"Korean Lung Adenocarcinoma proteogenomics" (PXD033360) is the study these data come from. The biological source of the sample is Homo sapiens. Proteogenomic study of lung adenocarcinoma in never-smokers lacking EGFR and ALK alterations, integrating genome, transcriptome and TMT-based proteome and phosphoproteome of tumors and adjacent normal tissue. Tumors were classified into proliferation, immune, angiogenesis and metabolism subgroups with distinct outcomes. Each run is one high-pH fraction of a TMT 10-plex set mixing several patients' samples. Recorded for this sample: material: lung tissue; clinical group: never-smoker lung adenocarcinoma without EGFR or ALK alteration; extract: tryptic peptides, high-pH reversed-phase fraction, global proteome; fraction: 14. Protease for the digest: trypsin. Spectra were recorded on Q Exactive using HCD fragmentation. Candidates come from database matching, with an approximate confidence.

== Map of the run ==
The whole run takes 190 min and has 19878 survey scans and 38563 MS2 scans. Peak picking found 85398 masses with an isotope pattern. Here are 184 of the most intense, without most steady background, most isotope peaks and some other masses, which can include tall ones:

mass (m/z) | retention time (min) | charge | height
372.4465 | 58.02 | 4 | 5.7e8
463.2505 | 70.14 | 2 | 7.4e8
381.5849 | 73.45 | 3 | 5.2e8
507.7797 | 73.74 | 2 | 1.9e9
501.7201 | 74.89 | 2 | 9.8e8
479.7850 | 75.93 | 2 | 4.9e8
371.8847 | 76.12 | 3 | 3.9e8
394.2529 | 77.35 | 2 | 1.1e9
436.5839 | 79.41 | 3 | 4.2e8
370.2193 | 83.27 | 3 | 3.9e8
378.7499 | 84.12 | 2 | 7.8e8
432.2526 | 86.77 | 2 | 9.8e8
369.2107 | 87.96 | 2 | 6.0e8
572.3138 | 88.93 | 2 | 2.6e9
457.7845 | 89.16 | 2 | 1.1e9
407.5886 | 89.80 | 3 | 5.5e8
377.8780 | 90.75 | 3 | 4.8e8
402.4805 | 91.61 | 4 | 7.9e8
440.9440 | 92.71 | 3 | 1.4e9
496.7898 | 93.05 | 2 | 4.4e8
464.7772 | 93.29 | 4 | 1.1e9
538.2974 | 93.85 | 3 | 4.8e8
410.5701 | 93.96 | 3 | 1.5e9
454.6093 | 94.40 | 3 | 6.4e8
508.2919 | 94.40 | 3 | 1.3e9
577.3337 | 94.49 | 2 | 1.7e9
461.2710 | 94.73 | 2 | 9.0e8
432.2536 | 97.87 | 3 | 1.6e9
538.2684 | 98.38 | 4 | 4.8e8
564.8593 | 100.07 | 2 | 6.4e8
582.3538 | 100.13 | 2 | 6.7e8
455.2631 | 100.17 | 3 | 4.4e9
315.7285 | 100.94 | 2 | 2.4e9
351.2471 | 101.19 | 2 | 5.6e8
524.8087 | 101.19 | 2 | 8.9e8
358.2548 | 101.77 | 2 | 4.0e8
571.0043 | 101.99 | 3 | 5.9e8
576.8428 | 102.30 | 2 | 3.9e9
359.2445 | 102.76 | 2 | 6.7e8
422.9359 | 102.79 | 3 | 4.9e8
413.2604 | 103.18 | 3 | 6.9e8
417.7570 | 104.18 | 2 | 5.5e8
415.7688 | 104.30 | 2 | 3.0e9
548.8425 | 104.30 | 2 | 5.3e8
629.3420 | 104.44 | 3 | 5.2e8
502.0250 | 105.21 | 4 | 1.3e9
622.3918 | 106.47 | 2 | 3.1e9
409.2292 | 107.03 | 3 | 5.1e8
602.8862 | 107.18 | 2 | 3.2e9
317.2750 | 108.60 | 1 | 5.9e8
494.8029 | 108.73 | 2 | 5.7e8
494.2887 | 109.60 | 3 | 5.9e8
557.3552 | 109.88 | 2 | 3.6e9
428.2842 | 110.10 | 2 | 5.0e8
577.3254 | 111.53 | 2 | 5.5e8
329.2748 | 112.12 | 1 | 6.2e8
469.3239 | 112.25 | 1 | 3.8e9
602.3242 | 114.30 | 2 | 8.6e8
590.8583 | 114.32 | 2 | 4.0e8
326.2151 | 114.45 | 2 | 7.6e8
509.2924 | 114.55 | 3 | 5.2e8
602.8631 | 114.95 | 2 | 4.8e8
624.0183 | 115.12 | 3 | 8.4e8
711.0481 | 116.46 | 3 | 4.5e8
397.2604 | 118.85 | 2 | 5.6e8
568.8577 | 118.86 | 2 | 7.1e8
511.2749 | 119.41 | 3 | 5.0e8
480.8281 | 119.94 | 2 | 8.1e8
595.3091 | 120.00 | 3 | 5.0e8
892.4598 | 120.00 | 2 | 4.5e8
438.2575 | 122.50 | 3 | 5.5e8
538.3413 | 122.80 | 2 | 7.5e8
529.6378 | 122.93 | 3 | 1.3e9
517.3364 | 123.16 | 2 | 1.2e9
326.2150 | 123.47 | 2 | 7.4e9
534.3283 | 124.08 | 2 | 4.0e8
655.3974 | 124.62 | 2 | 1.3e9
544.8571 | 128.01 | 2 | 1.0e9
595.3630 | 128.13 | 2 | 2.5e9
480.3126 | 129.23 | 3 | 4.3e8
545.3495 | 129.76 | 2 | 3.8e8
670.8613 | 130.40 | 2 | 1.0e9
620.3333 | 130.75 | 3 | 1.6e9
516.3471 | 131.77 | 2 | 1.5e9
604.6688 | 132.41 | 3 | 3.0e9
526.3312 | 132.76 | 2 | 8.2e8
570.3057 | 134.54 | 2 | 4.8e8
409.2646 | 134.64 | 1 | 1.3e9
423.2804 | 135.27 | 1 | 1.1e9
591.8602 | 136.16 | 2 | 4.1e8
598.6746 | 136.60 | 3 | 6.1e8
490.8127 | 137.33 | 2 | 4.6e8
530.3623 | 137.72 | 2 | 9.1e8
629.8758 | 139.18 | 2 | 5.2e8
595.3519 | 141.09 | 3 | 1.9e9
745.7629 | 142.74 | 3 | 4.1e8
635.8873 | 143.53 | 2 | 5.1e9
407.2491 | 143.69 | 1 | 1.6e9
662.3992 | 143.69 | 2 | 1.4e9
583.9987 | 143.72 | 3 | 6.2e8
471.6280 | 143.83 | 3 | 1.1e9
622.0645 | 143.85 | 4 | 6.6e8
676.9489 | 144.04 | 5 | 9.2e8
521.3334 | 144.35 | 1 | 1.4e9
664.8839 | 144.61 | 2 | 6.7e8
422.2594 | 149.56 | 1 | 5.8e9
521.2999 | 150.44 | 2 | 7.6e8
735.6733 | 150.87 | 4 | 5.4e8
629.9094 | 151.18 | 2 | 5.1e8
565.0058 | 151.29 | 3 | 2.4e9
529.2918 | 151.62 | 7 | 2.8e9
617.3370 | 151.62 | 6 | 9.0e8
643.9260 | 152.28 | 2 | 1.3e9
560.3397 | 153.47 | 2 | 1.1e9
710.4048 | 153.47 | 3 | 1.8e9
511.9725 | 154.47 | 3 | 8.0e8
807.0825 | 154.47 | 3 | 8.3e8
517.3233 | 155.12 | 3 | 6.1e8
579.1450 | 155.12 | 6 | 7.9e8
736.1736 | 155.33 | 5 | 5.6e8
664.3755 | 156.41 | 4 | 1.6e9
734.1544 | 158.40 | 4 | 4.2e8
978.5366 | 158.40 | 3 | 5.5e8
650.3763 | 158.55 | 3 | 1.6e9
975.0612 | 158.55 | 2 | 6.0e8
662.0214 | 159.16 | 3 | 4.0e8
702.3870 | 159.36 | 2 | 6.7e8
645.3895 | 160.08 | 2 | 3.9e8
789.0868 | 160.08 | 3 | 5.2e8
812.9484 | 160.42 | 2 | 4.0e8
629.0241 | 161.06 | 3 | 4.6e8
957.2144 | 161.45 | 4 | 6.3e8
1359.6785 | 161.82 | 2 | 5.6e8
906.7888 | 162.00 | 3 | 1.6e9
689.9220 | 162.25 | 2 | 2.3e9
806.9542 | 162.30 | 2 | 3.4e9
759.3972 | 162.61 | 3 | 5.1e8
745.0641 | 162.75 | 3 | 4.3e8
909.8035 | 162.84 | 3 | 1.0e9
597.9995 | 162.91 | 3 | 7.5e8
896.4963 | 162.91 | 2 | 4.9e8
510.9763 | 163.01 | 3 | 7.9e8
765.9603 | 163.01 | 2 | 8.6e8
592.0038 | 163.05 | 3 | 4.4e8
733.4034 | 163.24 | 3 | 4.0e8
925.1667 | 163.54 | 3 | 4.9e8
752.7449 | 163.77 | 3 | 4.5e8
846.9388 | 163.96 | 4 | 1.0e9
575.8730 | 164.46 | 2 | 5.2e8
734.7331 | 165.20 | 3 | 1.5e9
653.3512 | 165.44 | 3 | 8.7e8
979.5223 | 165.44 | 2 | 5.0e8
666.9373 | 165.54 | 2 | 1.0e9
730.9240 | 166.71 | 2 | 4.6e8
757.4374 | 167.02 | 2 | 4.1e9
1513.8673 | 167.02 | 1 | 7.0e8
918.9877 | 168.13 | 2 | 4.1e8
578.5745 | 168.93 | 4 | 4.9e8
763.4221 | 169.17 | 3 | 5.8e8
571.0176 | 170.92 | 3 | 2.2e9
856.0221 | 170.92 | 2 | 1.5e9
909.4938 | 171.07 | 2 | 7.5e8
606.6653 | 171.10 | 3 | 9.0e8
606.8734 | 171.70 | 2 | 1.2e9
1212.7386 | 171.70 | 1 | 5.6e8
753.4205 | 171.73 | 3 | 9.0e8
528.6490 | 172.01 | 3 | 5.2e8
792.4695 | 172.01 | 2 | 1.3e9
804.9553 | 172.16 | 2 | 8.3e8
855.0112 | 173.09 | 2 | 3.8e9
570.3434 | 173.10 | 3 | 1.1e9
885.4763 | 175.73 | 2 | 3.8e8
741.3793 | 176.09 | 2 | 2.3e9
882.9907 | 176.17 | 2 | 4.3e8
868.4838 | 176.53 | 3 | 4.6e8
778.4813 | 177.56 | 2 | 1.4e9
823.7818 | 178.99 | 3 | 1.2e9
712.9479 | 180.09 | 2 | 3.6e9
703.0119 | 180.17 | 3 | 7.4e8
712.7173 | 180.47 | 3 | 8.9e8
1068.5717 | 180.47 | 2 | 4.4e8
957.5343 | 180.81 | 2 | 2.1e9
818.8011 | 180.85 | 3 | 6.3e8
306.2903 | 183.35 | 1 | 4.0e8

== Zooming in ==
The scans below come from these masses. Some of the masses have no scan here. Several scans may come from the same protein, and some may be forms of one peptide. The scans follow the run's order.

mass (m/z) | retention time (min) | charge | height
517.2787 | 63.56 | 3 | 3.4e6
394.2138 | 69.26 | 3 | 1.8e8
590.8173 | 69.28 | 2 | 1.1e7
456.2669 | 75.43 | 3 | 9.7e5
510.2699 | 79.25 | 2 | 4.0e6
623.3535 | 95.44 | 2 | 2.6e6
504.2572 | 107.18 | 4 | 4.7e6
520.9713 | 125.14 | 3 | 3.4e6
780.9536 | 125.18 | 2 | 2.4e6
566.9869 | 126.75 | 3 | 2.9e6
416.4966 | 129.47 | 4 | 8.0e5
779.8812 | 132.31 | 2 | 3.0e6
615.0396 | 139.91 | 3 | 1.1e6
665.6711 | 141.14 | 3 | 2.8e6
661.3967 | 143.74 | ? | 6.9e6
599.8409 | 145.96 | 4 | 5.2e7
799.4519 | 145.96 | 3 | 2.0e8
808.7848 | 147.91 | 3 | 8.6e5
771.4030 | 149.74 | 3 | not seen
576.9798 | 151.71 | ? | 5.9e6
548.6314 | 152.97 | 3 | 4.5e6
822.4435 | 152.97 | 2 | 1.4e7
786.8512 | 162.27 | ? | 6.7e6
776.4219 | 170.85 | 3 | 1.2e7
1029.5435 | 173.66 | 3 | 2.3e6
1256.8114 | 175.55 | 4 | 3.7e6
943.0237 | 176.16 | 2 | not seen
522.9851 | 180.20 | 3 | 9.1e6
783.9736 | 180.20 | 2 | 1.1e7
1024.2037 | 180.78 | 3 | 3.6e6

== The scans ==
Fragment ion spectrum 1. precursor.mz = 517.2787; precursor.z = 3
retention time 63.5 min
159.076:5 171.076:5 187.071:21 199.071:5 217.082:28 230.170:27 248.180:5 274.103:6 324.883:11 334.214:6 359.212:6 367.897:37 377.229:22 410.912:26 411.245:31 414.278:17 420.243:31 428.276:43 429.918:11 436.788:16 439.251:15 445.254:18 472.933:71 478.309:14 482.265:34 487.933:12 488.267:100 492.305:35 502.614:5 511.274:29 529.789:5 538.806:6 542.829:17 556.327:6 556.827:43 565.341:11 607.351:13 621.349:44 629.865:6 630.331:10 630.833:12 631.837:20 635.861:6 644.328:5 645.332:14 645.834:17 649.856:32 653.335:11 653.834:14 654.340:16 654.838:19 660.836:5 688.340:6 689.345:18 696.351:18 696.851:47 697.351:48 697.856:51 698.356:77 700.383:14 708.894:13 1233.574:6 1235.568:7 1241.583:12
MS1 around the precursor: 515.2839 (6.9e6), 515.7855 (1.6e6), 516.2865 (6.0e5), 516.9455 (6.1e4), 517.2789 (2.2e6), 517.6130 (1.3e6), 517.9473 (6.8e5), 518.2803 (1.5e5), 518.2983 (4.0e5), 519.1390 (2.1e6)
Rank 1: [+229.1629]-ERK[+229.1629]QEEGES (prob. 90%)
Assigned peaks:
217.082: y2-H2O+
230.170: tag ion
274.103: y3-H2O+
359.212: b1+
428.276: b3-NH3++
436.788: b3++
492.305: b4-NH3++
511.274: parent-H2O+++
556.327: b5-H2O++
556.827: b5-NH3++
565.341: b5++
621.349: b6-NH3++
629.865: b6++
649.856: b7-NH3++

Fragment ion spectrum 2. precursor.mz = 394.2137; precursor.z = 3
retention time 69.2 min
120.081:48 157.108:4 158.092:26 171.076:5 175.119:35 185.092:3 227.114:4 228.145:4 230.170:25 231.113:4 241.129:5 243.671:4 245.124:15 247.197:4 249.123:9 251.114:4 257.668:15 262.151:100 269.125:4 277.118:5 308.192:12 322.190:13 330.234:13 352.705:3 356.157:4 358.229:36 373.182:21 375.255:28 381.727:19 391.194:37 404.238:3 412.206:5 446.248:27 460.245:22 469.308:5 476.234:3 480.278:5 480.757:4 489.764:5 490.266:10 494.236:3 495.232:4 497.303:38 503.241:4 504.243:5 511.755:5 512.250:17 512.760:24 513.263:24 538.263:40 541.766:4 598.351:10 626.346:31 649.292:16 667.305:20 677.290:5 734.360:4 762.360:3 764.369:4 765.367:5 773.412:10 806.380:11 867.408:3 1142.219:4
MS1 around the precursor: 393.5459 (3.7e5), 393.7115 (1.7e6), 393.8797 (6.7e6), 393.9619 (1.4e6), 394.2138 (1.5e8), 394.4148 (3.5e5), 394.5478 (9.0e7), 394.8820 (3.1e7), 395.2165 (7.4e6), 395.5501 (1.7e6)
Rank 1: [+229.1629]-QREFESR (prob. 99%)
Assigned peaks:
120.081: immonium F
157.108: y1-H2O+
158.092: y1-NH3+
175.119: y1+
230.170: tag ion
245.124: y2-NH3+
249.123: int. EF-CO
257.668: b2++
262.151: y2+
277.118: int. EF
322.190: b3++
330.234: a1+
358.229: b1+
373.182: y3-H2O+
391.194: y3+
412.206: y6++
460.245: b5++
497.303: b2-NH3+
538.263: y4+
626.346: b3-NH3+
649.292: y5-H2O+
667.305: y5+
773.412: b4-NH3+
806.380: y6-NH3+

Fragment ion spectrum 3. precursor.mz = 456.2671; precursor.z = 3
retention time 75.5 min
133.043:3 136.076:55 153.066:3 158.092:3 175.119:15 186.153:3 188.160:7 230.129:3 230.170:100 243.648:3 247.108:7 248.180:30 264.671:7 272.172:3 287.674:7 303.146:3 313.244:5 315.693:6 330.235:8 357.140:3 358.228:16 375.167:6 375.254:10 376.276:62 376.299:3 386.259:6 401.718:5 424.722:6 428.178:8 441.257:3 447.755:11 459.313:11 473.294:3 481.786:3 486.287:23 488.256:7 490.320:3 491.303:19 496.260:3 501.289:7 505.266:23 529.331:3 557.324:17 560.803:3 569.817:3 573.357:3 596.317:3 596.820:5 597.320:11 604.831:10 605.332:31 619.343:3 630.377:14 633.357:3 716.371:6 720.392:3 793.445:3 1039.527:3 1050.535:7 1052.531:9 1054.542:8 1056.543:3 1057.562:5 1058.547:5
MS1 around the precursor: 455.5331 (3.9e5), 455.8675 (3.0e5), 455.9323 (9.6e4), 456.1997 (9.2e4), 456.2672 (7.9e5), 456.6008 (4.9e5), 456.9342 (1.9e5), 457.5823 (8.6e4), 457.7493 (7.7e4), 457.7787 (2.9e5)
Rank 1: [+229.1629]-QQAYRDK[+229.1629] (prob. 99%)
Assigned peaks:
136.076: immonium Y
230.170: tag ion
315.693: y3-NH3++
330.235: a1+
358.228: b1+
376.276: y1+
441.257: y5++
473.294: y2-H2O+
486.287: b2+
491.303: y2+
496.260: b6++
529.331: a3+
557.324: b3+
630.377: y3-NH3+
720.392: b4+
793.445: y4-NH3+

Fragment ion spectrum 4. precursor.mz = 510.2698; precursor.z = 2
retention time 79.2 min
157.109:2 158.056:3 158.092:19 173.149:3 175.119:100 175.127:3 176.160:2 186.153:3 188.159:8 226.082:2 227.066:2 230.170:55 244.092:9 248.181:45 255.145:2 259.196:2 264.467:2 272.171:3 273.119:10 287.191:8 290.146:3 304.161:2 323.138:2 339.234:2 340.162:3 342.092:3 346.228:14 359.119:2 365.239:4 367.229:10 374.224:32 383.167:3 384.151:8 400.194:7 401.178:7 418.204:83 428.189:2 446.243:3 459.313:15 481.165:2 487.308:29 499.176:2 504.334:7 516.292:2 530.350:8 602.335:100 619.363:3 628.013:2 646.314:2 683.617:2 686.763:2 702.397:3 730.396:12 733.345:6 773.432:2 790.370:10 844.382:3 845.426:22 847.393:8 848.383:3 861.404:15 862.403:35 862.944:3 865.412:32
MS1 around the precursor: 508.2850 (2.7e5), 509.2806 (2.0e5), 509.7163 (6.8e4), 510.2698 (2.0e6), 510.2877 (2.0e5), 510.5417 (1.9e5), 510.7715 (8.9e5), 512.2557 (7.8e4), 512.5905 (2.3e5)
Rank 1: [+229.1629]-GSLDQDR (prob. 99%)
Assigned peaks:
157.109: y1-H2O+
158.092: y1-NH3+
175.119: y1+
230.170: tag ion
244.092: int. DQ
259.196: a1+
273.119: y2-NH3+
287.191: b1+
290.146: y2+
346.228: a2+
359.119: int. DQD
374.224: b2+
400.194: y3-H2O+
401.178: y3-NH3+
418.204: y3+
459.313: a3+
487.308: b3+
602.335: b4+
646.314: y5+
702.397: a5+
730.396: b5+
733.345: y6+
845.426: b6+

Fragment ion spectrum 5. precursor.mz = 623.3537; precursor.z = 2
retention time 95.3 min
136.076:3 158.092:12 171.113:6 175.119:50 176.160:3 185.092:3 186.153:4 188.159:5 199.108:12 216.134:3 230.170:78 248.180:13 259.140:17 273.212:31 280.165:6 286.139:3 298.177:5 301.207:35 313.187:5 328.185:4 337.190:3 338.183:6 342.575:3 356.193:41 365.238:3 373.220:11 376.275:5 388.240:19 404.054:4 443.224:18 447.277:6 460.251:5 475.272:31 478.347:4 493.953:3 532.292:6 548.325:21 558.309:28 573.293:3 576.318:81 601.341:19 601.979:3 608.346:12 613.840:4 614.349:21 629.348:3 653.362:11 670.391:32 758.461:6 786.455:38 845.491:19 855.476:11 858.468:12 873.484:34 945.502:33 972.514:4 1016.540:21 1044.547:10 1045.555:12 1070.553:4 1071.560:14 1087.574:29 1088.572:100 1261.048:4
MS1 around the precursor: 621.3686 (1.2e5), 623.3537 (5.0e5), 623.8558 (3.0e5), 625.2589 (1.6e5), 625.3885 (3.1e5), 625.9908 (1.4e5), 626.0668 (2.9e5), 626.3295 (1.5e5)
Rank 1: [+229.1629]-ASSTPLSPTR (prob. 99%)
Assigned peaks:
158.092: y1-NH3+
171.113: int. TP-CO
175.119: y1+
185.092: int. SP
199.108: int. TP
230.170: tag ion
259.140: y2-NH3+
273.212: a1+
280.165: int. PLS-H2O
286.139: int. STP
298.177: int. PLS
301.207: b1+
356.193: y3-NH3+
373.220: y3+
388.240: b2+
443.224: y4-NH3+
447.277: a3+
460.251: y4+
475.272: b3+
548.325: a4+
558.309: b4-H2O+
576.318: b4+
614.349: parent-H2O++
653.362: y6-NH3+
670.391: y6+
758.461: a6+
786.455: b6+
845.491: a7+
855.476: b7-H2O+
858.468: y8+
873.484: b7+
945.502: y9+

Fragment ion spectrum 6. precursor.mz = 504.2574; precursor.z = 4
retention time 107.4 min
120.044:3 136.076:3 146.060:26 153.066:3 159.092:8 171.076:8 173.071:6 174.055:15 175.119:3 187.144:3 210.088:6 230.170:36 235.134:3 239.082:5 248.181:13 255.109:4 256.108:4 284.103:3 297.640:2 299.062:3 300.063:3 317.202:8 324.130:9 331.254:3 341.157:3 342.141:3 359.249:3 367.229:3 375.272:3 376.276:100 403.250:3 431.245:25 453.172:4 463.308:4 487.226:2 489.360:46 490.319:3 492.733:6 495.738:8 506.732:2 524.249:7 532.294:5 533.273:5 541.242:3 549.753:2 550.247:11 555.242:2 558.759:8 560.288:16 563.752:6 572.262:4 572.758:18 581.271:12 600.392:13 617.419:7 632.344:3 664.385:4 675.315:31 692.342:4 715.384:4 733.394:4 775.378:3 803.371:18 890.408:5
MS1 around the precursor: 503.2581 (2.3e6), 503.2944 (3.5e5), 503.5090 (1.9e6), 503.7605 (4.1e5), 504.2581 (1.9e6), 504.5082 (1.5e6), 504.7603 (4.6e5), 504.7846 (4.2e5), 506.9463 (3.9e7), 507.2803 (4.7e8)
Rank 1: [+229.1629]-SNEDQSM[+15.9949]GNWQIK[+229.1629] via the M+3 peak (prob. 90%) / [+229.1629]-SNEDQSMGNW[+15.9949]QIK[+229.1629] via the M+3 peak (prob. 10%)
Assigned peaks, assuming the first:
159.092: immonium W
230.170: tag ion
317.202: b1+
359.249: y1-NH3+
376.276: y1+
403.250: a2+
431.245: b2+
489.360: y2+
532.294: a3+
560.288: b3+
600.392: y3-NH3+
617.419: y3+
675.315: b4+
775.378: a5+
803.371: b5+
890.408: b6+

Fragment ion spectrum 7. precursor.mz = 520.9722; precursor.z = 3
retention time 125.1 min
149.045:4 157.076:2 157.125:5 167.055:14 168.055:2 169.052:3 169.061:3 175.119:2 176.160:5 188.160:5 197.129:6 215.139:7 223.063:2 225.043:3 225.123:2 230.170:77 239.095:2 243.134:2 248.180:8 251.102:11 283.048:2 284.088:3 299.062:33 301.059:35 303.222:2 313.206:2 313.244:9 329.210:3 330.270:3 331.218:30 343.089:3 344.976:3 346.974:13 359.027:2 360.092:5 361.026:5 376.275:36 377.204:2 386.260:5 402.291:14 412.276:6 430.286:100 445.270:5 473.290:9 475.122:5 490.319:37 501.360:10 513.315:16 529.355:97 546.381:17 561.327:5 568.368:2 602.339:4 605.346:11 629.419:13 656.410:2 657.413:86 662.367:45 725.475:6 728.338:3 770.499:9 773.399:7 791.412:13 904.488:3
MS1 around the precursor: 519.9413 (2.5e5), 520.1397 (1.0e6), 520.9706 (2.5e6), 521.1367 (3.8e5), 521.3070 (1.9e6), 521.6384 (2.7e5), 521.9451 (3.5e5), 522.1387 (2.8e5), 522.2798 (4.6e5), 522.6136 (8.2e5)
Rank 1: [+229.1629]-TVVQLEGDNK[+229.1629] (prob. 99%)
Assigned peaks:
215.139: int. LE-CO
225.123: int. LE-H2O
230.170: tag ion
243.134: int. LE
303.222: a1+
331.218: b1+
376.275: y1+
402.291: a2+
412.276: b2-H2O+
430.286: b2+
473.290: y2-NH3+
490.319: y2+
501.360: a3+
529.355: b3+
605.346: y3+
629.419: a4+
657.413: b4+
662.367: y4+
770.499: b5+
773.399: y5-H2O+
791.412: y5+
904.488: y6+

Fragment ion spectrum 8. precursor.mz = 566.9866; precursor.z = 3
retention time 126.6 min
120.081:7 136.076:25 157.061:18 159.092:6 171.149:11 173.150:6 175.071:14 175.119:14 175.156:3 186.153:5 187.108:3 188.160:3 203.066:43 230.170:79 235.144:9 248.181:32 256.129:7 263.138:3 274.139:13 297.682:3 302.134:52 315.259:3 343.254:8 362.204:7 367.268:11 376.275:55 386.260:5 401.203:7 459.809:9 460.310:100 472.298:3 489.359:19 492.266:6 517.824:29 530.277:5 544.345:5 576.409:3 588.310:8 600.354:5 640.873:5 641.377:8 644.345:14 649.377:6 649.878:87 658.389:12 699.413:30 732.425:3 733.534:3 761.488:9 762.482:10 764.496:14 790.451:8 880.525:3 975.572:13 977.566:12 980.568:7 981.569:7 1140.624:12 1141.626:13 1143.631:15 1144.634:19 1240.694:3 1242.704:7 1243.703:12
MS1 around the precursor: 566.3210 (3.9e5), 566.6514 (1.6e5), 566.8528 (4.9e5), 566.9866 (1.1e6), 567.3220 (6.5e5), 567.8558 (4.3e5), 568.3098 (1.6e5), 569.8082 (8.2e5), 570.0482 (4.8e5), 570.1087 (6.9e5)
Rank 1: SDVVYTDWK[+229.1629]K[+229.1629] (prob. 99%)
Assigned peaks:
136.076: immonium Y
159.092: immonium W
175.071: a2+
203.066: b2+
230.170: tag ion
235.144: int. VY-CO
263.138: int. VY
274.139: a3+
302.134: b3+
367.268: y2++
376.275: y1+
401.203: b4+
460.310: y3++
517.824: y4++
544.345: int. WK[+229.1629]
640.873: y6-H2O++
641.377: y6-H2O++ 13C
649.878: y6++
699.413: y7++
733.534: y2+

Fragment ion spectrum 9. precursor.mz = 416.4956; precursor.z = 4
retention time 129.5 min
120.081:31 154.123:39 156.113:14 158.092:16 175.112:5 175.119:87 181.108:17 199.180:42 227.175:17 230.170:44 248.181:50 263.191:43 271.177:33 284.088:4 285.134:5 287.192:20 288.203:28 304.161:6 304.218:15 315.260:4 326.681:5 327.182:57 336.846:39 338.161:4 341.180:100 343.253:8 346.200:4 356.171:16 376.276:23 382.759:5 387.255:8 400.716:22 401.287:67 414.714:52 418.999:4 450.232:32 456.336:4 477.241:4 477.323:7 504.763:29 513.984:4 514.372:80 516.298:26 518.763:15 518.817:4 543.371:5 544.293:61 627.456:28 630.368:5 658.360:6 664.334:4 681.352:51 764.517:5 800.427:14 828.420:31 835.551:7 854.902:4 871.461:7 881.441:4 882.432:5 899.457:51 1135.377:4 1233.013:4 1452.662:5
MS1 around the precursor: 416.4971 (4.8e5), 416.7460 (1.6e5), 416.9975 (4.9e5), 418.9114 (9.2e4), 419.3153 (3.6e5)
Rank 1: [+229.1629]-GQEHFAHLLILR (prob. 99%)
Assigned peaks:
120.081: immonium F
158.092: y1-NH3+
175.119: y1+
199.180: int. LL-CO
227.175: int. LL
230.170: tag ion
271.177: y2-NH3+
285.134: int. HF
287.192: b1+
288.203: y2+
341.180: b4++
356.171: int. HFA
382.759: y6++
387.255: a2+
401.287: y3+
414.714: b5++
450.232: b6++
514.372: y4+
516.298: a3+
518.763: b7++
544.293: b3+
627.456: y5+
681.352: b4+
764.517: y6+
800.427: a5+
828.420: b5+
835.551: y7+
871.461: a6+
881.441: b6-H2O+
882.432: b6-NH3+
899.457: b6+

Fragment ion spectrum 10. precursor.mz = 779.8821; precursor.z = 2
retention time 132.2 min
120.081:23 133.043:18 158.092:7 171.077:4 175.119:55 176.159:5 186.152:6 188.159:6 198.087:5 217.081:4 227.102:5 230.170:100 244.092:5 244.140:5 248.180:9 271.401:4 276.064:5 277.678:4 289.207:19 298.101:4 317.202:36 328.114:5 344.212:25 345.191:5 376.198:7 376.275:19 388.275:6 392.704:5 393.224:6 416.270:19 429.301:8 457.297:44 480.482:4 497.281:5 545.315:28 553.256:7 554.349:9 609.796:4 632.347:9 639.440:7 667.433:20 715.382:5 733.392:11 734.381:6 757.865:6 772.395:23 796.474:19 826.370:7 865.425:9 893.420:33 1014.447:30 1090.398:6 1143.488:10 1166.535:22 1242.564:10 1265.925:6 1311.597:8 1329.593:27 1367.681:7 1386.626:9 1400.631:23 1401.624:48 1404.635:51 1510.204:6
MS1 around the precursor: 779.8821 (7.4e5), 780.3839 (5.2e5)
Rank 1: [+229.1629]-SVESTC[+57.0215]LC[+57.0215]FAR (prob. 99%)
Assigned peaks:
120.081: immonium F
133.043: immonium C(cam)
158.092: y1-NH3+
175.119: y1+
230.170: tag ion
289.207: a1+
317.202: b1+
376.198: y3-NH3+
388.275: a2+
393.224: y3+
416.270: b2+
545.315: b3+
553.256: y4+
632.347: b4+
715.382: b5-H2O+
733.392: b5+
826.370: y6+
865.425: a6+
893.420: b6+
1014.447: y8+
1143.488: y9+
1166.535: b8+
1242.564: y10+

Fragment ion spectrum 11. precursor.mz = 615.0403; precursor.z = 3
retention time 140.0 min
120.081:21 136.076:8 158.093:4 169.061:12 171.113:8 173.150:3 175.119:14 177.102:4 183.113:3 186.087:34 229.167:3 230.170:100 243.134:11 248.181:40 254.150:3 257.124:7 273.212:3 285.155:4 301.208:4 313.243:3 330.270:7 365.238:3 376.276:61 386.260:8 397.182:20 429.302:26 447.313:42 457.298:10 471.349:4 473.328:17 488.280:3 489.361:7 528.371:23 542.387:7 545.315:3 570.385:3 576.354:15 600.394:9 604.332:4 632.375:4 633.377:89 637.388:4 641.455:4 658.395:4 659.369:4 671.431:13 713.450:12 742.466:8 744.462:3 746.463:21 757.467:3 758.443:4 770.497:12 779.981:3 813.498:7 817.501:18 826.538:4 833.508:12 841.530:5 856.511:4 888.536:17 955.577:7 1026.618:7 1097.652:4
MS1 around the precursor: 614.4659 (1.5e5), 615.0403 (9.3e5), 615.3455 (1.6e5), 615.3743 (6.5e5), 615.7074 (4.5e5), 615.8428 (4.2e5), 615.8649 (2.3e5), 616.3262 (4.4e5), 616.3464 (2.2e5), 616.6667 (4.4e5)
Rank 1: GQVAK[+229.1629]LEAALGEAK[+229.1629] (prob. 99%)
Assigned peaks:
158.093: a2+
169.061: b2-NH3+
171.113: int. VA
186.087: b2+
230.170: tag ion
243.134: int. LE
285.155: b3+
376.276: y1+
429.302: y2-H2O+
447.313: y2+
471.349: int. K[+229.1629]L
528.371: int. VAK[+229.1629]
542.387: int. AK[+229.1629]L
576.354: y3+
600.394: int. K[+229.1629]LE
633.377: y4+
641.455: int. VAK[+229.1629]L
671.431: int. AK[+229.1629]LE
713.450: b5+
744.462: y10++
746.463: y5+
779.981: y11++
817.501: y6+
826.538: b6+
888.536: y7+
955.577: b7+
1026.618: b8+
1097.652: b9+

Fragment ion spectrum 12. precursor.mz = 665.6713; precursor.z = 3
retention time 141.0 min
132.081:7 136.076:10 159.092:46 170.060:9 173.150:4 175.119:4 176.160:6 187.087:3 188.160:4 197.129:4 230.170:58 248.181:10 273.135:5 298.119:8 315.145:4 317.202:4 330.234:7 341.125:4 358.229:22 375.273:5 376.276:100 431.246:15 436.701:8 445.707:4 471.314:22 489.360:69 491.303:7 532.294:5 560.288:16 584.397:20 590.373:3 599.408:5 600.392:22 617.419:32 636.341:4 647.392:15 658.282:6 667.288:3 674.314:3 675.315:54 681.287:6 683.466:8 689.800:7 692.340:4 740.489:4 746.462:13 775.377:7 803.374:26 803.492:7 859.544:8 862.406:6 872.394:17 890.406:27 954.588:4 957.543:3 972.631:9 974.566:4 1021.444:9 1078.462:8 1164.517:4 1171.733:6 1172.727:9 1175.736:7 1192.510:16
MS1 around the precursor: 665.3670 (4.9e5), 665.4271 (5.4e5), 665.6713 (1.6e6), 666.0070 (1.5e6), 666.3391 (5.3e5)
Rank 1: [+229.1629]-SNEDQSMGNWQIK[+229.1629] (prob. 99%)
Assigned peaks:
159.092: immonium W
230.170: tag ion
315.145: int. WQ
317.202: b1+
376.276: y1+
431.246: b2+
489.360: y2+
532.294: a3+
560.288: b3+
599.408: y3-H2O+
600.392: y3-NH3+
617.419: y3+
658.282: b4-NH3+
675.315: b4+
775.377: a5+
803.374: b5+
803.492: y4+
862.406: a6+
872.394: b6-H2O+
890.406: b6+
957.543: y6-NH3+
974.566: y6+
1021.444: b7+
1078.462: b8+
1164.517: a9+
1192.510: b9+

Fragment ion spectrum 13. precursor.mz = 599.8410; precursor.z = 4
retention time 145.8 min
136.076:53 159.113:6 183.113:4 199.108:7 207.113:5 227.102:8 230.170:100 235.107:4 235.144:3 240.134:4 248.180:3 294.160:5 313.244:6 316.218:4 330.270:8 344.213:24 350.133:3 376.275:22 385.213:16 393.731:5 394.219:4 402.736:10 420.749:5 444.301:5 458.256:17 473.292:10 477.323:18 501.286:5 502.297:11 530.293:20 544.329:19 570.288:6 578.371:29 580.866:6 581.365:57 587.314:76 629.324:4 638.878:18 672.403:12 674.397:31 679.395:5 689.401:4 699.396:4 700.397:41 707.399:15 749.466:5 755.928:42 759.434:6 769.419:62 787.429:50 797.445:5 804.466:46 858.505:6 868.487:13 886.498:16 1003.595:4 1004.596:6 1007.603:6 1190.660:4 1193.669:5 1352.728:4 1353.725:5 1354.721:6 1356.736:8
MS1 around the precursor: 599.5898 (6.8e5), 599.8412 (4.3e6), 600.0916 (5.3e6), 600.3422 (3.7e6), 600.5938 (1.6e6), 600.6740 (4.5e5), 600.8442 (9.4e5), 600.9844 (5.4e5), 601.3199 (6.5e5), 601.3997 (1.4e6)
Rank 1: [+229.1629]-NWGLSVYADK[+229.1629]PETTK[+229.1629] (prob. 99%)
Assigned peaks:
136.076: immonium Y
199.108: int. PE-CO
207.113: int. YA-CO
227.102: int. PE
230.170: tag ion
235.107: int. YA
316.218: a1+
344.213: b1+
350.133: int. YAD
376.275: y1+
393.731: y5-H2O++
394.219: y5-NH3++
402.736: y5++
473.292: int. DK[+229.1629]
477.323: y2+
502.297: a2+
530.293: b2+
544.329: int. ADK[+229.1629]
570.288: b3-NH3+
578.371: y3+
581.365: y6++
587.314: b3+
638.878: y7++
672.403: a4+
674.397: y8++
689.401: y4-H2O+
700.397: b4+
755.928: y9++
759.434: a5+
769.419: b5-H2O+
787.429: b5+
804.466: y5+
858.505: a6+
868.487: b6-H2O+
886.498: b6+

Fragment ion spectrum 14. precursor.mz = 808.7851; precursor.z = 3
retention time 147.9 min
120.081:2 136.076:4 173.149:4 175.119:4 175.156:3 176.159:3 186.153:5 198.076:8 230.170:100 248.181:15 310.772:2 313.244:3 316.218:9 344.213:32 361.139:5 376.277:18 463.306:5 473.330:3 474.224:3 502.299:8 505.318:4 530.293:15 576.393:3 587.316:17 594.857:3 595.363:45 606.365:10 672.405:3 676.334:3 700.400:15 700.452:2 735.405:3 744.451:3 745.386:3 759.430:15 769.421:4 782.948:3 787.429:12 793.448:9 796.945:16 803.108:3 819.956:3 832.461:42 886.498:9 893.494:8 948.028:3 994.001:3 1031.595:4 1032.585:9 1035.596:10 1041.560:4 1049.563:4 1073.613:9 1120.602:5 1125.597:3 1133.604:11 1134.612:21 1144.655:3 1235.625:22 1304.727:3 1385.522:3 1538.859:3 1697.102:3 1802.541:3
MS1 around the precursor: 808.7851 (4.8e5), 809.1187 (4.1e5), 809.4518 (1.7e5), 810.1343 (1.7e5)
Against scan 13, the neutral mass is about 28.00 Da heavier. The peaks in common include scan 13's b1+, b2+, b3+, b4+, b5+, b6+ and y1+. Shifted by that mass, divided by the ion's charge: scan 13's y2+ to 505.318, y3+ to 606.365, y5+ to 832.461, y6++ to 595.363.
Rank 1: [+229.1629]-NWGLSVYADK[+229.1629]PETT[+27.9949]K[+229.1629] (prob. 85%)
Assigned peaks:
136.076: immonium Y
230.170: tag ion
316.218: a1+
344.213: b1+
376.277: y1+
502.299: a2+
505.318: y2+
530.293: b2+
587.316: b3+
595.363: y6++
606.365: y3+
672.405: a4+
700.400: b4+
735.405: y4+
759.430: a5+
769.421: b5-H2O+
787.429: b5+
796.945: b10++
803.108: parent-NH3+++
832.461: y5+
886.498: b6+
948.028: y13++
1049.563: b7+
1120.602: b8+
1235.625: b9+
1538.859: y9+

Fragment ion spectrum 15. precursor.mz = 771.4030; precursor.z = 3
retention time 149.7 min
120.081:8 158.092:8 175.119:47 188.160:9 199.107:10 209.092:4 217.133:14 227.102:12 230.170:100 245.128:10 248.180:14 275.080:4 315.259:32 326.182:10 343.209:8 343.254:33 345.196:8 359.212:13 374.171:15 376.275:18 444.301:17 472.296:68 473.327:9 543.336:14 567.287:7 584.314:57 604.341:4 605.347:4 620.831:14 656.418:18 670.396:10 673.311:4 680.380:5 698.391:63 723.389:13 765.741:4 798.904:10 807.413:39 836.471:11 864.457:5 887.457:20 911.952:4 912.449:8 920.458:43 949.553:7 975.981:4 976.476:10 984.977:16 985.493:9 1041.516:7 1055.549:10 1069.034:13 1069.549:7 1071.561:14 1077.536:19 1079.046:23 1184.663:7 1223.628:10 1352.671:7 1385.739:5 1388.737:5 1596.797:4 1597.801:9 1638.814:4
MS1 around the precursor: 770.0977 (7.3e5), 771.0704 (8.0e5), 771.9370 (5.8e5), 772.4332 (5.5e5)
Rank 1: [+229.1629]-IEPEPFENC[+57.0215]LLRPGSPAR via the M+1 peak (prob. 40%)
Assigned peaks:
120.081: immonium F
158.092: y1-NH3+
175.119: y1+
199.107: int. EP-CO
209.092: int. EP-H2O
217.133: int. PF-CO
227.102: int. EP
230.170: tag ion
245.128: int. PF
275.080: int. NC[+57.0215]
315.259: a1+
326.182: y3-NH3+
343.209: y3+
343.254: b1+
374.171: int. EPF
444.301: a2+
472.296: b2+
567.287: y6-NH3+
584.314: y6+
620.831: y11++
670.396: a4+
680.380: b4-H2O+
698.391: b4+
723.389: y7-NH3+
798.904: y14-NH3++
807.413: y14++
836.471: y8-NH3+
864.457: b12++
911.952: y16-NH3++
912.449: y16-NH3++ 13C
920.458: y16++
949.553: y9-NH3+
975.981: y17-H2O++
976.476: y17-H2O++ 13C
984.977: y17++
1071.561: b7+
1223.628: y11-NH3+
1352.671: y12-NH3+
1596.797: y14-NH3+
1597.801: y14-NH3+ 13C

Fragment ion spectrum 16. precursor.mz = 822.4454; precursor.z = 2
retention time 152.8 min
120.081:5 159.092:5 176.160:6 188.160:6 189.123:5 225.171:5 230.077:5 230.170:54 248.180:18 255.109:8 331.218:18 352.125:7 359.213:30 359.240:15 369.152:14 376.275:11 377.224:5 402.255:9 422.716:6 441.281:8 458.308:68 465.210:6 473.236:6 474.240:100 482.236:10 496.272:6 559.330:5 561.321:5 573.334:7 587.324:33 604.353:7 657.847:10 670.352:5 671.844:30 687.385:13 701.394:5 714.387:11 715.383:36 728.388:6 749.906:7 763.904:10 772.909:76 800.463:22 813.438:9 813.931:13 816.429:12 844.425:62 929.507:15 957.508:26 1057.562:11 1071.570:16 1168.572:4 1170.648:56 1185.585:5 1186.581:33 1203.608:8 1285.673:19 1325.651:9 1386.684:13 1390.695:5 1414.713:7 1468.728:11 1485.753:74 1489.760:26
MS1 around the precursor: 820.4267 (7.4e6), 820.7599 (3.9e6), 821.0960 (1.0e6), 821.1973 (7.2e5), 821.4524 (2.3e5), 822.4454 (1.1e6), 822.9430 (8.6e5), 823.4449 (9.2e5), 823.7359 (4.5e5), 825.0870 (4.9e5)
Rank 1: [+229.1629]-EDLQELNDRLAV (prob. 99%)
Assigned peaks:
189.123: y2+
230.077: int. ND
230.170: tag ion
331.218: a1+
359.213: b1+
441.281: y4-NH3+
458.308: y4+
474.240: b2+
559.330: a3+
573.334: y5+
587.324: b3+
670.352: y6-NH3+
671.844: b9++
687.385: y6+
715.383: b4+
728.388: b10++
763.904: b11++
800.463: y7+
813.438: parent-H2O++
813.931: parent-NH3++
816.429: a5+
844.425: b5+
929.507: y8+
957.508: b6+
1057.562: y9+
1168.572: b8-H2O+
1170.648: y10+
1186.581: b8+
1285.673: y11+
1325.651: b9-NH3+

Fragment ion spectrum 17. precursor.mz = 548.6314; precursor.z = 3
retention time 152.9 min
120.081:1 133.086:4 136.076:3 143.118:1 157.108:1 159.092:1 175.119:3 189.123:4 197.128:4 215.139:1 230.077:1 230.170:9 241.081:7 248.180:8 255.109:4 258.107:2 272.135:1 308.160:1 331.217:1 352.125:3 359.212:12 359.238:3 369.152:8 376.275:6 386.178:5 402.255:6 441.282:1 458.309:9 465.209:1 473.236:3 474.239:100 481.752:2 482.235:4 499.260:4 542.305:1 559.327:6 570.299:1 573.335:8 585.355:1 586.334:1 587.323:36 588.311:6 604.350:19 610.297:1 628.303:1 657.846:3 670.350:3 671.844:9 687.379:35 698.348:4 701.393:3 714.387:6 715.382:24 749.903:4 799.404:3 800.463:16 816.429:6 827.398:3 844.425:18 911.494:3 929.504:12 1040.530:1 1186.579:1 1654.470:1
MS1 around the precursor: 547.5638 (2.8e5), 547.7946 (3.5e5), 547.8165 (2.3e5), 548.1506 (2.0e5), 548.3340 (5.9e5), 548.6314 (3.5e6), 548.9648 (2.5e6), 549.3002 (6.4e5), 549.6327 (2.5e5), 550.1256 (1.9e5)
Same neutral mass as scan 16, at another charge and at about the same time. Shared peaks include that scan's b8+, b9++, y2+, y4+, y5+, y6+, y7+ and y8+.
Rank 1: [+229.1629]-EDLQELNDRLAV (prob. 99%)
Assigned peaks:
189.123: y2+
230.077: int. ND
230.170: tag ion
258.107: int. QE
272.135: int. DR
331.217: a1+
359.212: b1+
386.178: int. NDR
441.282: y4-NH3+
458.309: y4+
474.239: b2+
499.260: int. LNDR
559.327: a3+
573.335: y5+
587.323: b3+
670.350: y6-NH3+
671.844: b9++
687.379: y6+
715.382: b4+
800.463: y7+
816.429: a5+
827.398: b5-NH3+
844.425: b5+
911.494: y8-H2O+
929.504: y8+
1040.530: y9-NH3+
1186.579: b8+

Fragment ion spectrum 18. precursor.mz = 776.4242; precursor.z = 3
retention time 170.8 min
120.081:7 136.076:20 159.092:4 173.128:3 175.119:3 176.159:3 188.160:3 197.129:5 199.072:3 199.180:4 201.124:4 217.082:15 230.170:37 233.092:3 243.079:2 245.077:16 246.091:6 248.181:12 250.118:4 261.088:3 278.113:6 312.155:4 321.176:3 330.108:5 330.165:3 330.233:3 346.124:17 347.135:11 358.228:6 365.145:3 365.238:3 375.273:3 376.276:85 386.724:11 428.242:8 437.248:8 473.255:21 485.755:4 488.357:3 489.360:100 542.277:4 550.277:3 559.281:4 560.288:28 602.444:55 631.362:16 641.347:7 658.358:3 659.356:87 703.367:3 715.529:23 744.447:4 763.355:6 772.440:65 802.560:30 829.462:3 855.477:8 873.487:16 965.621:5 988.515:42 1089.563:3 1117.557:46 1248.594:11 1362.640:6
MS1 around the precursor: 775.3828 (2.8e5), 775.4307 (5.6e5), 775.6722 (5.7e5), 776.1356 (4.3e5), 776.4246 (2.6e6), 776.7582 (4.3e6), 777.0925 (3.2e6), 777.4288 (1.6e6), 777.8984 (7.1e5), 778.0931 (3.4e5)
Rank 1: [+229.1629]-QDSVITDEMNYSLILK[+229.1629] (prob. 99%)
Assigned peaks:
136.076: immonium Y
173.128: int. SL-CO
199.072: int. TD-H2O
201.124: int. SL
217.082: int. TD
230.170: tag ion
243.079: int. EM-H2O
245.077: int. DE
246.091: int. MN
250.118: int. NY-CO
261.088: int. EM
278.113: int. NY
312.155: int. ITD-H2O
330.165: int. ITD
330.233: a1+
346.124: int. TDE
347.135: int. NYS-H2O
358.228: b1+
365.145: int. NYS
376.276: y1+
473.255: b2+
489.360: y2+
542.277: b3-H2O+
560.288: b3+
602.444: y3+
631.362: a4+
641.347: b4-H2O+
659.356: b4+
715.529: y4+
744.447: a5+
772.440: b5+
802.560: y5+
855.477: b6-H2O+
873.487: b6+
965.621: y6+
988.515: b7+
1089.563: a8+
1117.557: b8+
1248.594: b9+
1362.640: b10+

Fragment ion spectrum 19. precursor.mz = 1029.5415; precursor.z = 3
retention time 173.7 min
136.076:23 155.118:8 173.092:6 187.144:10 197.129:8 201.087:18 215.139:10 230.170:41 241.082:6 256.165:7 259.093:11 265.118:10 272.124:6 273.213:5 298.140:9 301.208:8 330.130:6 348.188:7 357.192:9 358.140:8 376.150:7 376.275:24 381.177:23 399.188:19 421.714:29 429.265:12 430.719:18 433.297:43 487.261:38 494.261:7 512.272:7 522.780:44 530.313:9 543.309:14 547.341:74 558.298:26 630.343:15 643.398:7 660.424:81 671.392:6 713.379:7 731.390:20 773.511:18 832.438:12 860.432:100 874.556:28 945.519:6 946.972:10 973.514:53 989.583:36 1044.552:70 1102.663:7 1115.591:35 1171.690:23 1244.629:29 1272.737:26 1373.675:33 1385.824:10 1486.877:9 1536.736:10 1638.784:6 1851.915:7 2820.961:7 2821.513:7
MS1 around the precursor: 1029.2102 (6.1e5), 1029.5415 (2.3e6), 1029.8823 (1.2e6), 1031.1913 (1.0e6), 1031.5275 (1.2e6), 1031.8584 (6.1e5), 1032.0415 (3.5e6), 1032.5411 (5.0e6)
Rank 1: [+229.1629]-AQNSTELAAEEYTLM[+15.9949]SIDTIINGK[+229.1629] (prob. 99%)
Assigned peaks:
136.076: immonium Y
173.092: int. AE-CO
187.144: int. TL-CO
197.129: int. TL-H2O
201.087: int. AE
215.139: int. TL
230.170: tag ion
241.082: int. EE-H2O
256.165: int. LAA
259.093: int. EE
265.118: int. YT
272.124: int. AAE
273.213: a1+
301.208: b1+
330.130: int. AEE
376.275: y1+
429.265: b2+
433.297: y2+
530.313: y3-NH3+
543.309: b3+
547.341: y3+
630.343: b4+
643.398: y4-NH3+
660.424: y4+
713.379: b5-H2O+
731.390: b5+
773.511: y5+
832.438: a6+
860.432: b6+
874.556: y6+
945.519: a7+
973.514: b7+
989.583: y7+
1044.552: b8+
1102.663: y8+
1115.591: b9+
1171.690: y9-H2O+
1244.629: b10+
1272.737: y10-CH4SO+
1373.675: b11+
1385.824: y11-CH4SO+
1486.877: y12-CH4SO+
1536.736: b12+

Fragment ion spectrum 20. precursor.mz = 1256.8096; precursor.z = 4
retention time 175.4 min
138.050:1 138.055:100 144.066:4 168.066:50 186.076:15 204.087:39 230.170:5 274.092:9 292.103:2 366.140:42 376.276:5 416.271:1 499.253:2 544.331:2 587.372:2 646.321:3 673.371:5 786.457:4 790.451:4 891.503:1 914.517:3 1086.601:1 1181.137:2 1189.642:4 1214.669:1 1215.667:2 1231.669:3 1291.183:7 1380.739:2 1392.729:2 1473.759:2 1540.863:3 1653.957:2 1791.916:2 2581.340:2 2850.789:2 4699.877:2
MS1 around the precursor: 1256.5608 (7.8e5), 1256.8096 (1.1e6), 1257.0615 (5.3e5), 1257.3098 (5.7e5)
Rank 1: [+229.1629]-SVQEIQATFFYFTPN[+2643.9414]K[+229.1629] via the M+2 peak (prob. 90%)
Assigned peaks:
138.055: ox HexNAc fragment
144.066: ox HexNAc fragment
168.066: ox HexNAc-2H2O
186.076: ox HexNAc-H2O
204.087: ox HexNAc
230.170: tag ion
274.092: ox NeuAc-H2O
292.103: ox NeuAc
366.140: ox HexHexNAc
376.276: y1+
416.271: b2+
499.253: int. QEIQ
544.331: b3+
587.372: y3+
673.371: b4+
786.457: b5+
914.517: b6+
1086.601: b8+
1189.642: Y0++
1215.667: b9-H2O+
1291.183: Y1++
1380.739: b10+
1392.729: Y2++
1473.759: Y3++
1791.916: b13+

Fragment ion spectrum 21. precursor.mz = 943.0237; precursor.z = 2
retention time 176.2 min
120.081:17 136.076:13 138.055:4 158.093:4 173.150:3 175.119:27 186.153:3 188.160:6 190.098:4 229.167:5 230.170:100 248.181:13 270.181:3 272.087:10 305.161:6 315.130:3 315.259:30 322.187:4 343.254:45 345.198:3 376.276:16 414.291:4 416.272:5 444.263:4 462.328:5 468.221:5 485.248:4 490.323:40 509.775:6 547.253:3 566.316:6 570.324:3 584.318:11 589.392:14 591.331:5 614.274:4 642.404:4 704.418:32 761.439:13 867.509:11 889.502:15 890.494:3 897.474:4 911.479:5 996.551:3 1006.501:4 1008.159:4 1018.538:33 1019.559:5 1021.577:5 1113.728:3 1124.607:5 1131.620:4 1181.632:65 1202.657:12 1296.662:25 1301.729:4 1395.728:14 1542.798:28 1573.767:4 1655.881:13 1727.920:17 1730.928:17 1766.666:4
Rank 1: [+229.1629]-LFVDGQEIAVVYFR (prob. 99%)
Assigned peaks:
120.081: immonium F
136.076: immonium Y
158.093: y1-NH3+
175.119: y1+
230.170: tag ion
270.181: int. AVV
305.161: y2-NH3+
315.130: int. GQE
315.259: a1+
322.187: y2+
343.254: b1+
462.328: a2+
468.221: y3-NH3+
485.248: y3+
490.323: b2+
584.318: y4+
589.392: b3+
704.418: b4+
761.439: b5+
867.509: y7+
889.502: b6+
996.551: y8+
1018.538: b7+
1124.607: y9+
1131.620: b8+
1181.632: y10+
1202.657: b9+
1296.662: y11+
1301.729: b10+
1395.728: y12+
1542.798: y13+

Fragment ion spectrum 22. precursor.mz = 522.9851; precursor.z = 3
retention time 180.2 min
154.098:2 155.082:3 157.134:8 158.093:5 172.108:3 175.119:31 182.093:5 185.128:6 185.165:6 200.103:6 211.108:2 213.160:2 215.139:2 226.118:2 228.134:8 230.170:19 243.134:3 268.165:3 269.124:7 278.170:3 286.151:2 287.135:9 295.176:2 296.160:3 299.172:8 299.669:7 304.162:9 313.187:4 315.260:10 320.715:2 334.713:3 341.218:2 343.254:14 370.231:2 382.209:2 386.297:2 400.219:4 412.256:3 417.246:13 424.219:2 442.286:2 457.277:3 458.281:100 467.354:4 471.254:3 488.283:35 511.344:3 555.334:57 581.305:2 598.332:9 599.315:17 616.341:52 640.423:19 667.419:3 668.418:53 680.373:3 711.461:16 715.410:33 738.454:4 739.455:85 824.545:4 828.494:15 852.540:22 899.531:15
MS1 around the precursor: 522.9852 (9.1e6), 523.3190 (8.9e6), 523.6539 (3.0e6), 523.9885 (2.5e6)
Rank 1: [+229.1629]-IDPLALVQAIER (prob. 99%)
Assigned peaks:
157.134: int. LA-CO
158.093: y1-NH3+
172.108: int. QA-CO
175.119: y1+
185.128: int. LA
185.165: int. LV-CO
200.103: int. QA
213.160: int. LV
215.139: int. IE-CO
228.134: int. VQ
230.170: tag ion
243.134: int. IE
286.151: y2-H2O+
287.135: y2-NH3+
299.172: int. VQA
299.669: y5-H2O++
304.162: y2+
313.187: int. QAI
315.260: a1+
341.218: int. LVQ
343.254: b1+
400.219: y3-NH3+
412.256: int. ALVQ
417.246: y3+
458.281: b2+
471.254: y4-NH3+
488.283: y4+
555.334: b3+
598.332: y5-H2O+
599.315: y5-NH3+
616.341: y5+
640.423: a4+
668.418: b4+
711.461: a5+
715.410: y6+
739.455: b5+
824.545: a6+
828.494: y7+
852.540: b6+
899.531: y8+

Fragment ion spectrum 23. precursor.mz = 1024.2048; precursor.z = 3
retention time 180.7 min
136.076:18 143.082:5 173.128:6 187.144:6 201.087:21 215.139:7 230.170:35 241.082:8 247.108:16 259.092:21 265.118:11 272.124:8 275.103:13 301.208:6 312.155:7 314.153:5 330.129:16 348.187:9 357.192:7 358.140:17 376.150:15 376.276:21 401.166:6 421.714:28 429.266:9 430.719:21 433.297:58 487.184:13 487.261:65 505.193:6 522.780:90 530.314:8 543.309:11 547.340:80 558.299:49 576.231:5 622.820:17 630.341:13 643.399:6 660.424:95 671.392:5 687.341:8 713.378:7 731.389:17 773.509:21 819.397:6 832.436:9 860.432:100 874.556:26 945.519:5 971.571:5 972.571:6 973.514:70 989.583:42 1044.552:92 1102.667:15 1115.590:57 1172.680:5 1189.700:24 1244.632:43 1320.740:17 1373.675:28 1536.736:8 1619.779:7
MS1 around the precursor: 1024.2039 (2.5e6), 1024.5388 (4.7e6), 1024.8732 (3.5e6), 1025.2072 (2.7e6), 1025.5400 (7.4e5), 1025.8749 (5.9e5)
Relative to scan 19, this peptide measures about 16.01 Da lighter. Shared peaks include that scan's y1+, y2+, y3+, y4+, y5+, y6+, y7+ and y8+.
Rank 1: [+229.1629]-AQNSTELAAEEYTLMSIDTIINGK[+229.1629] (prob. 99%)
Assigned peaks:
136.076: immonium Y
143.082: int. AA
187.144: int. TL-CO
201.087: int. AE
215.139: int. TL
230.170: tag ion
241.082: int. EE-H2O
247.108: int. YT-H2O
259.092: int. EE
265.118: int. YT
272.124: int. AAE
301.208: b1+
330.129: int. AEE
376.276: y1+
401.166: int. AAEE
429.266: b2+
433.297: y2+
530.314: y3-NH3+
543.309: b3+
547.340: y3+
630.341: b4+
643.399: y4-NH3+
660.424: y4+
713.378: b5-H2O+
731.389: b5+
773.509: y5+
832.436: a6+
860.432: b6+
874.556: y6+
945.519: a7+
971.571: y7-H2O+
973.514: b7+
989.583: y7+
1044.552: b8+
1102.667: y8+
1115.590: b9+
1172.680: y9-NH3+
1189.700: y9+
1244.632: b10+
1320.740: y10+
1373.675: b11+
1536.736: b12+
1619.779: b13-H2O+

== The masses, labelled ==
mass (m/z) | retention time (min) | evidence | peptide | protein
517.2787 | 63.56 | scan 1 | [+229.1629]-ERK[+229.1629]QEEGES | ORM1 (or a close relative)
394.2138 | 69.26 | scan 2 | [+229.1629]-QREFESR | LMNA
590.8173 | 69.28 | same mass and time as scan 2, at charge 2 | [+229.1629]-QREFESR | LMNA
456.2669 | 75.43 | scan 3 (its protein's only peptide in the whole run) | [+229.1629]-QQAYRDK[+229.1629] | TBL1XR1 (rests on one peptide)
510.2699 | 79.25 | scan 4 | [+229.1629]-GSLDQDR | GSS
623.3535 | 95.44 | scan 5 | [+229.1629]-ASSTPLSPTR | LMNA
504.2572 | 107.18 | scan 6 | [+229.1629]-SNEDQSM[+15.9949]GNWQIK[+229.1629] via the M+3 peak (site uncertain) | LMNA
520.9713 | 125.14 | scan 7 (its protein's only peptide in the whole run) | [+229.1629]-TVVQLEGDNK[+229.1629] | FABP1 (or a close relative) (rests on one peptide)
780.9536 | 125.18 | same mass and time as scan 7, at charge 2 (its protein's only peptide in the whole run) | [+229.1629]-TVVQLEGDNK[+229.1629] | FABP1 (or a close relative) (rests on one peptide)
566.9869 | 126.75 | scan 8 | SDVVYTDWK[+229.1629]K[+229.1629] | ORM1
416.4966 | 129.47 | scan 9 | [+229.1629]-GQEHFAHLLILR | ORM1
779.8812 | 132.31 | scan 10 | [+229.1629]-SVESTC[+57.0215]LC[+57.0215]FAR | TRIP12
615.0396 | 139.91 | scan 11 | GQVAK[+229.1629]LEAALGEAK[+229.1629] | LMNA
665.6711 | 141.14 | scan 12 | [+229.1629]-SNEDQSMGNWQIK[+229.1629] | LMNA
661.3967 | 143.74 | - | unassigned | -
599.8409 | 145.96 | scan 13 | [+229.1629]-NWGLSVYADK[+229.1629]PETTK[+229.1629] | ORM1
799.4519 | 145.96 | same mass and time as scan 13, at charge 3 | [+229.1629]-NWGLSVYADK[+229.1629]PETTK[+229.1629] | ORM1
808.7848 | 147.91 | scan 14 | [+229.1629]-NWGLSVYADK[+229.1629]PETT[+27.9949]K[+229.1629] | ORM1
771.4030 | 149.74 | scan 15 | [+229.1629]-IEPEPFENC[+57.0215]LLRPGSPAR via the M+1 peak (only a guess) | GSS, if the peptide is right
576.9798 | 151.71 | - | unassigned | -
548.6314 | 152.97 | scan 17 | [+229.1629]-EDLQELNDRLAV | LMNA
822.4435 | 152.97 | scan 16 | [+229.1629]-EDLQELNDRLAV | LMNA
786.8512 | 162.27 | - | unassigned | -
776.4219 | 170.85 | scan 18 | [+229.1629]-QDSVITDEMNYSLILK[+229.1629] | GCLC
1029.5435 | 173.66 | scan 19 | [+229.1629]-AQNSTELAAEEYTLM[+15.9949]SIDTIINGK[+229.1629] | GCLC
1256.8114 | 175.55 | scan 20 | [+229.1629]-SVQEIQATFFYFTPN[+2643.9414]K[+229.1629] via the M+2 peak | ORM1 (or a close relative)
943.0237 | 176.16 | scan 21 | [+229.1629]-LFVDGQEIAVVYFR | GSS
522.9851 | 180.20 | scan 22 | [+229.1629]-IDPLALVQAIER | TRIP12
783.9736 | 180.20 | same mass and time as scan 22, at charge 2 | [+229.1629]-IDPLALVQAIER | TRIP12
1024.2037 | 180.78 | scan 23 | [+229.1629]-AQNSTELAAEEYTLMSIDTIINGK[+229.1629] | GCLC

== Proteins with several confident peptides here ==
- Scans 1, 8, 9, 13, 14 and 20: 5 peptides of Alpha-1-acid glycoprotein 1 (ORM1, P02763). These scans cover residues 58-73, 112-123, 139-153, 171-180 and 193-201 of its 201 residues. 2 of the peptides could also come from a close relative.
- Scans 2, 5, 6, 11, 12, 16 and 17: 5 peptides of Prelamin-A/C (LMNA, P02545). These scans cover residues 16-25, 33-44, 167-180, 234-240 and 458-470 of its 664 residues.
- Scans 4 and 21: 2 peptides of Glutathione synthetase (GSS, P48637). These scans cover residues 246-252 and 254-267 of its 474 residues. Scan 15 may belong here too.
- Scans 10 and 22: 2 peptides of E3 ubiquitin-protein ligase TRIP12 (TRIP12, Q14669). These scans cover residues 618-628 and 1289-1300 of its 1992 residues.
- Scans 18, 19 and 23: 2 peptides of Glutamate--cysteine ligase catalytic subunit (GCLC, P48506). These scans cover residues 504-527 and 589-604 of its 637 residues.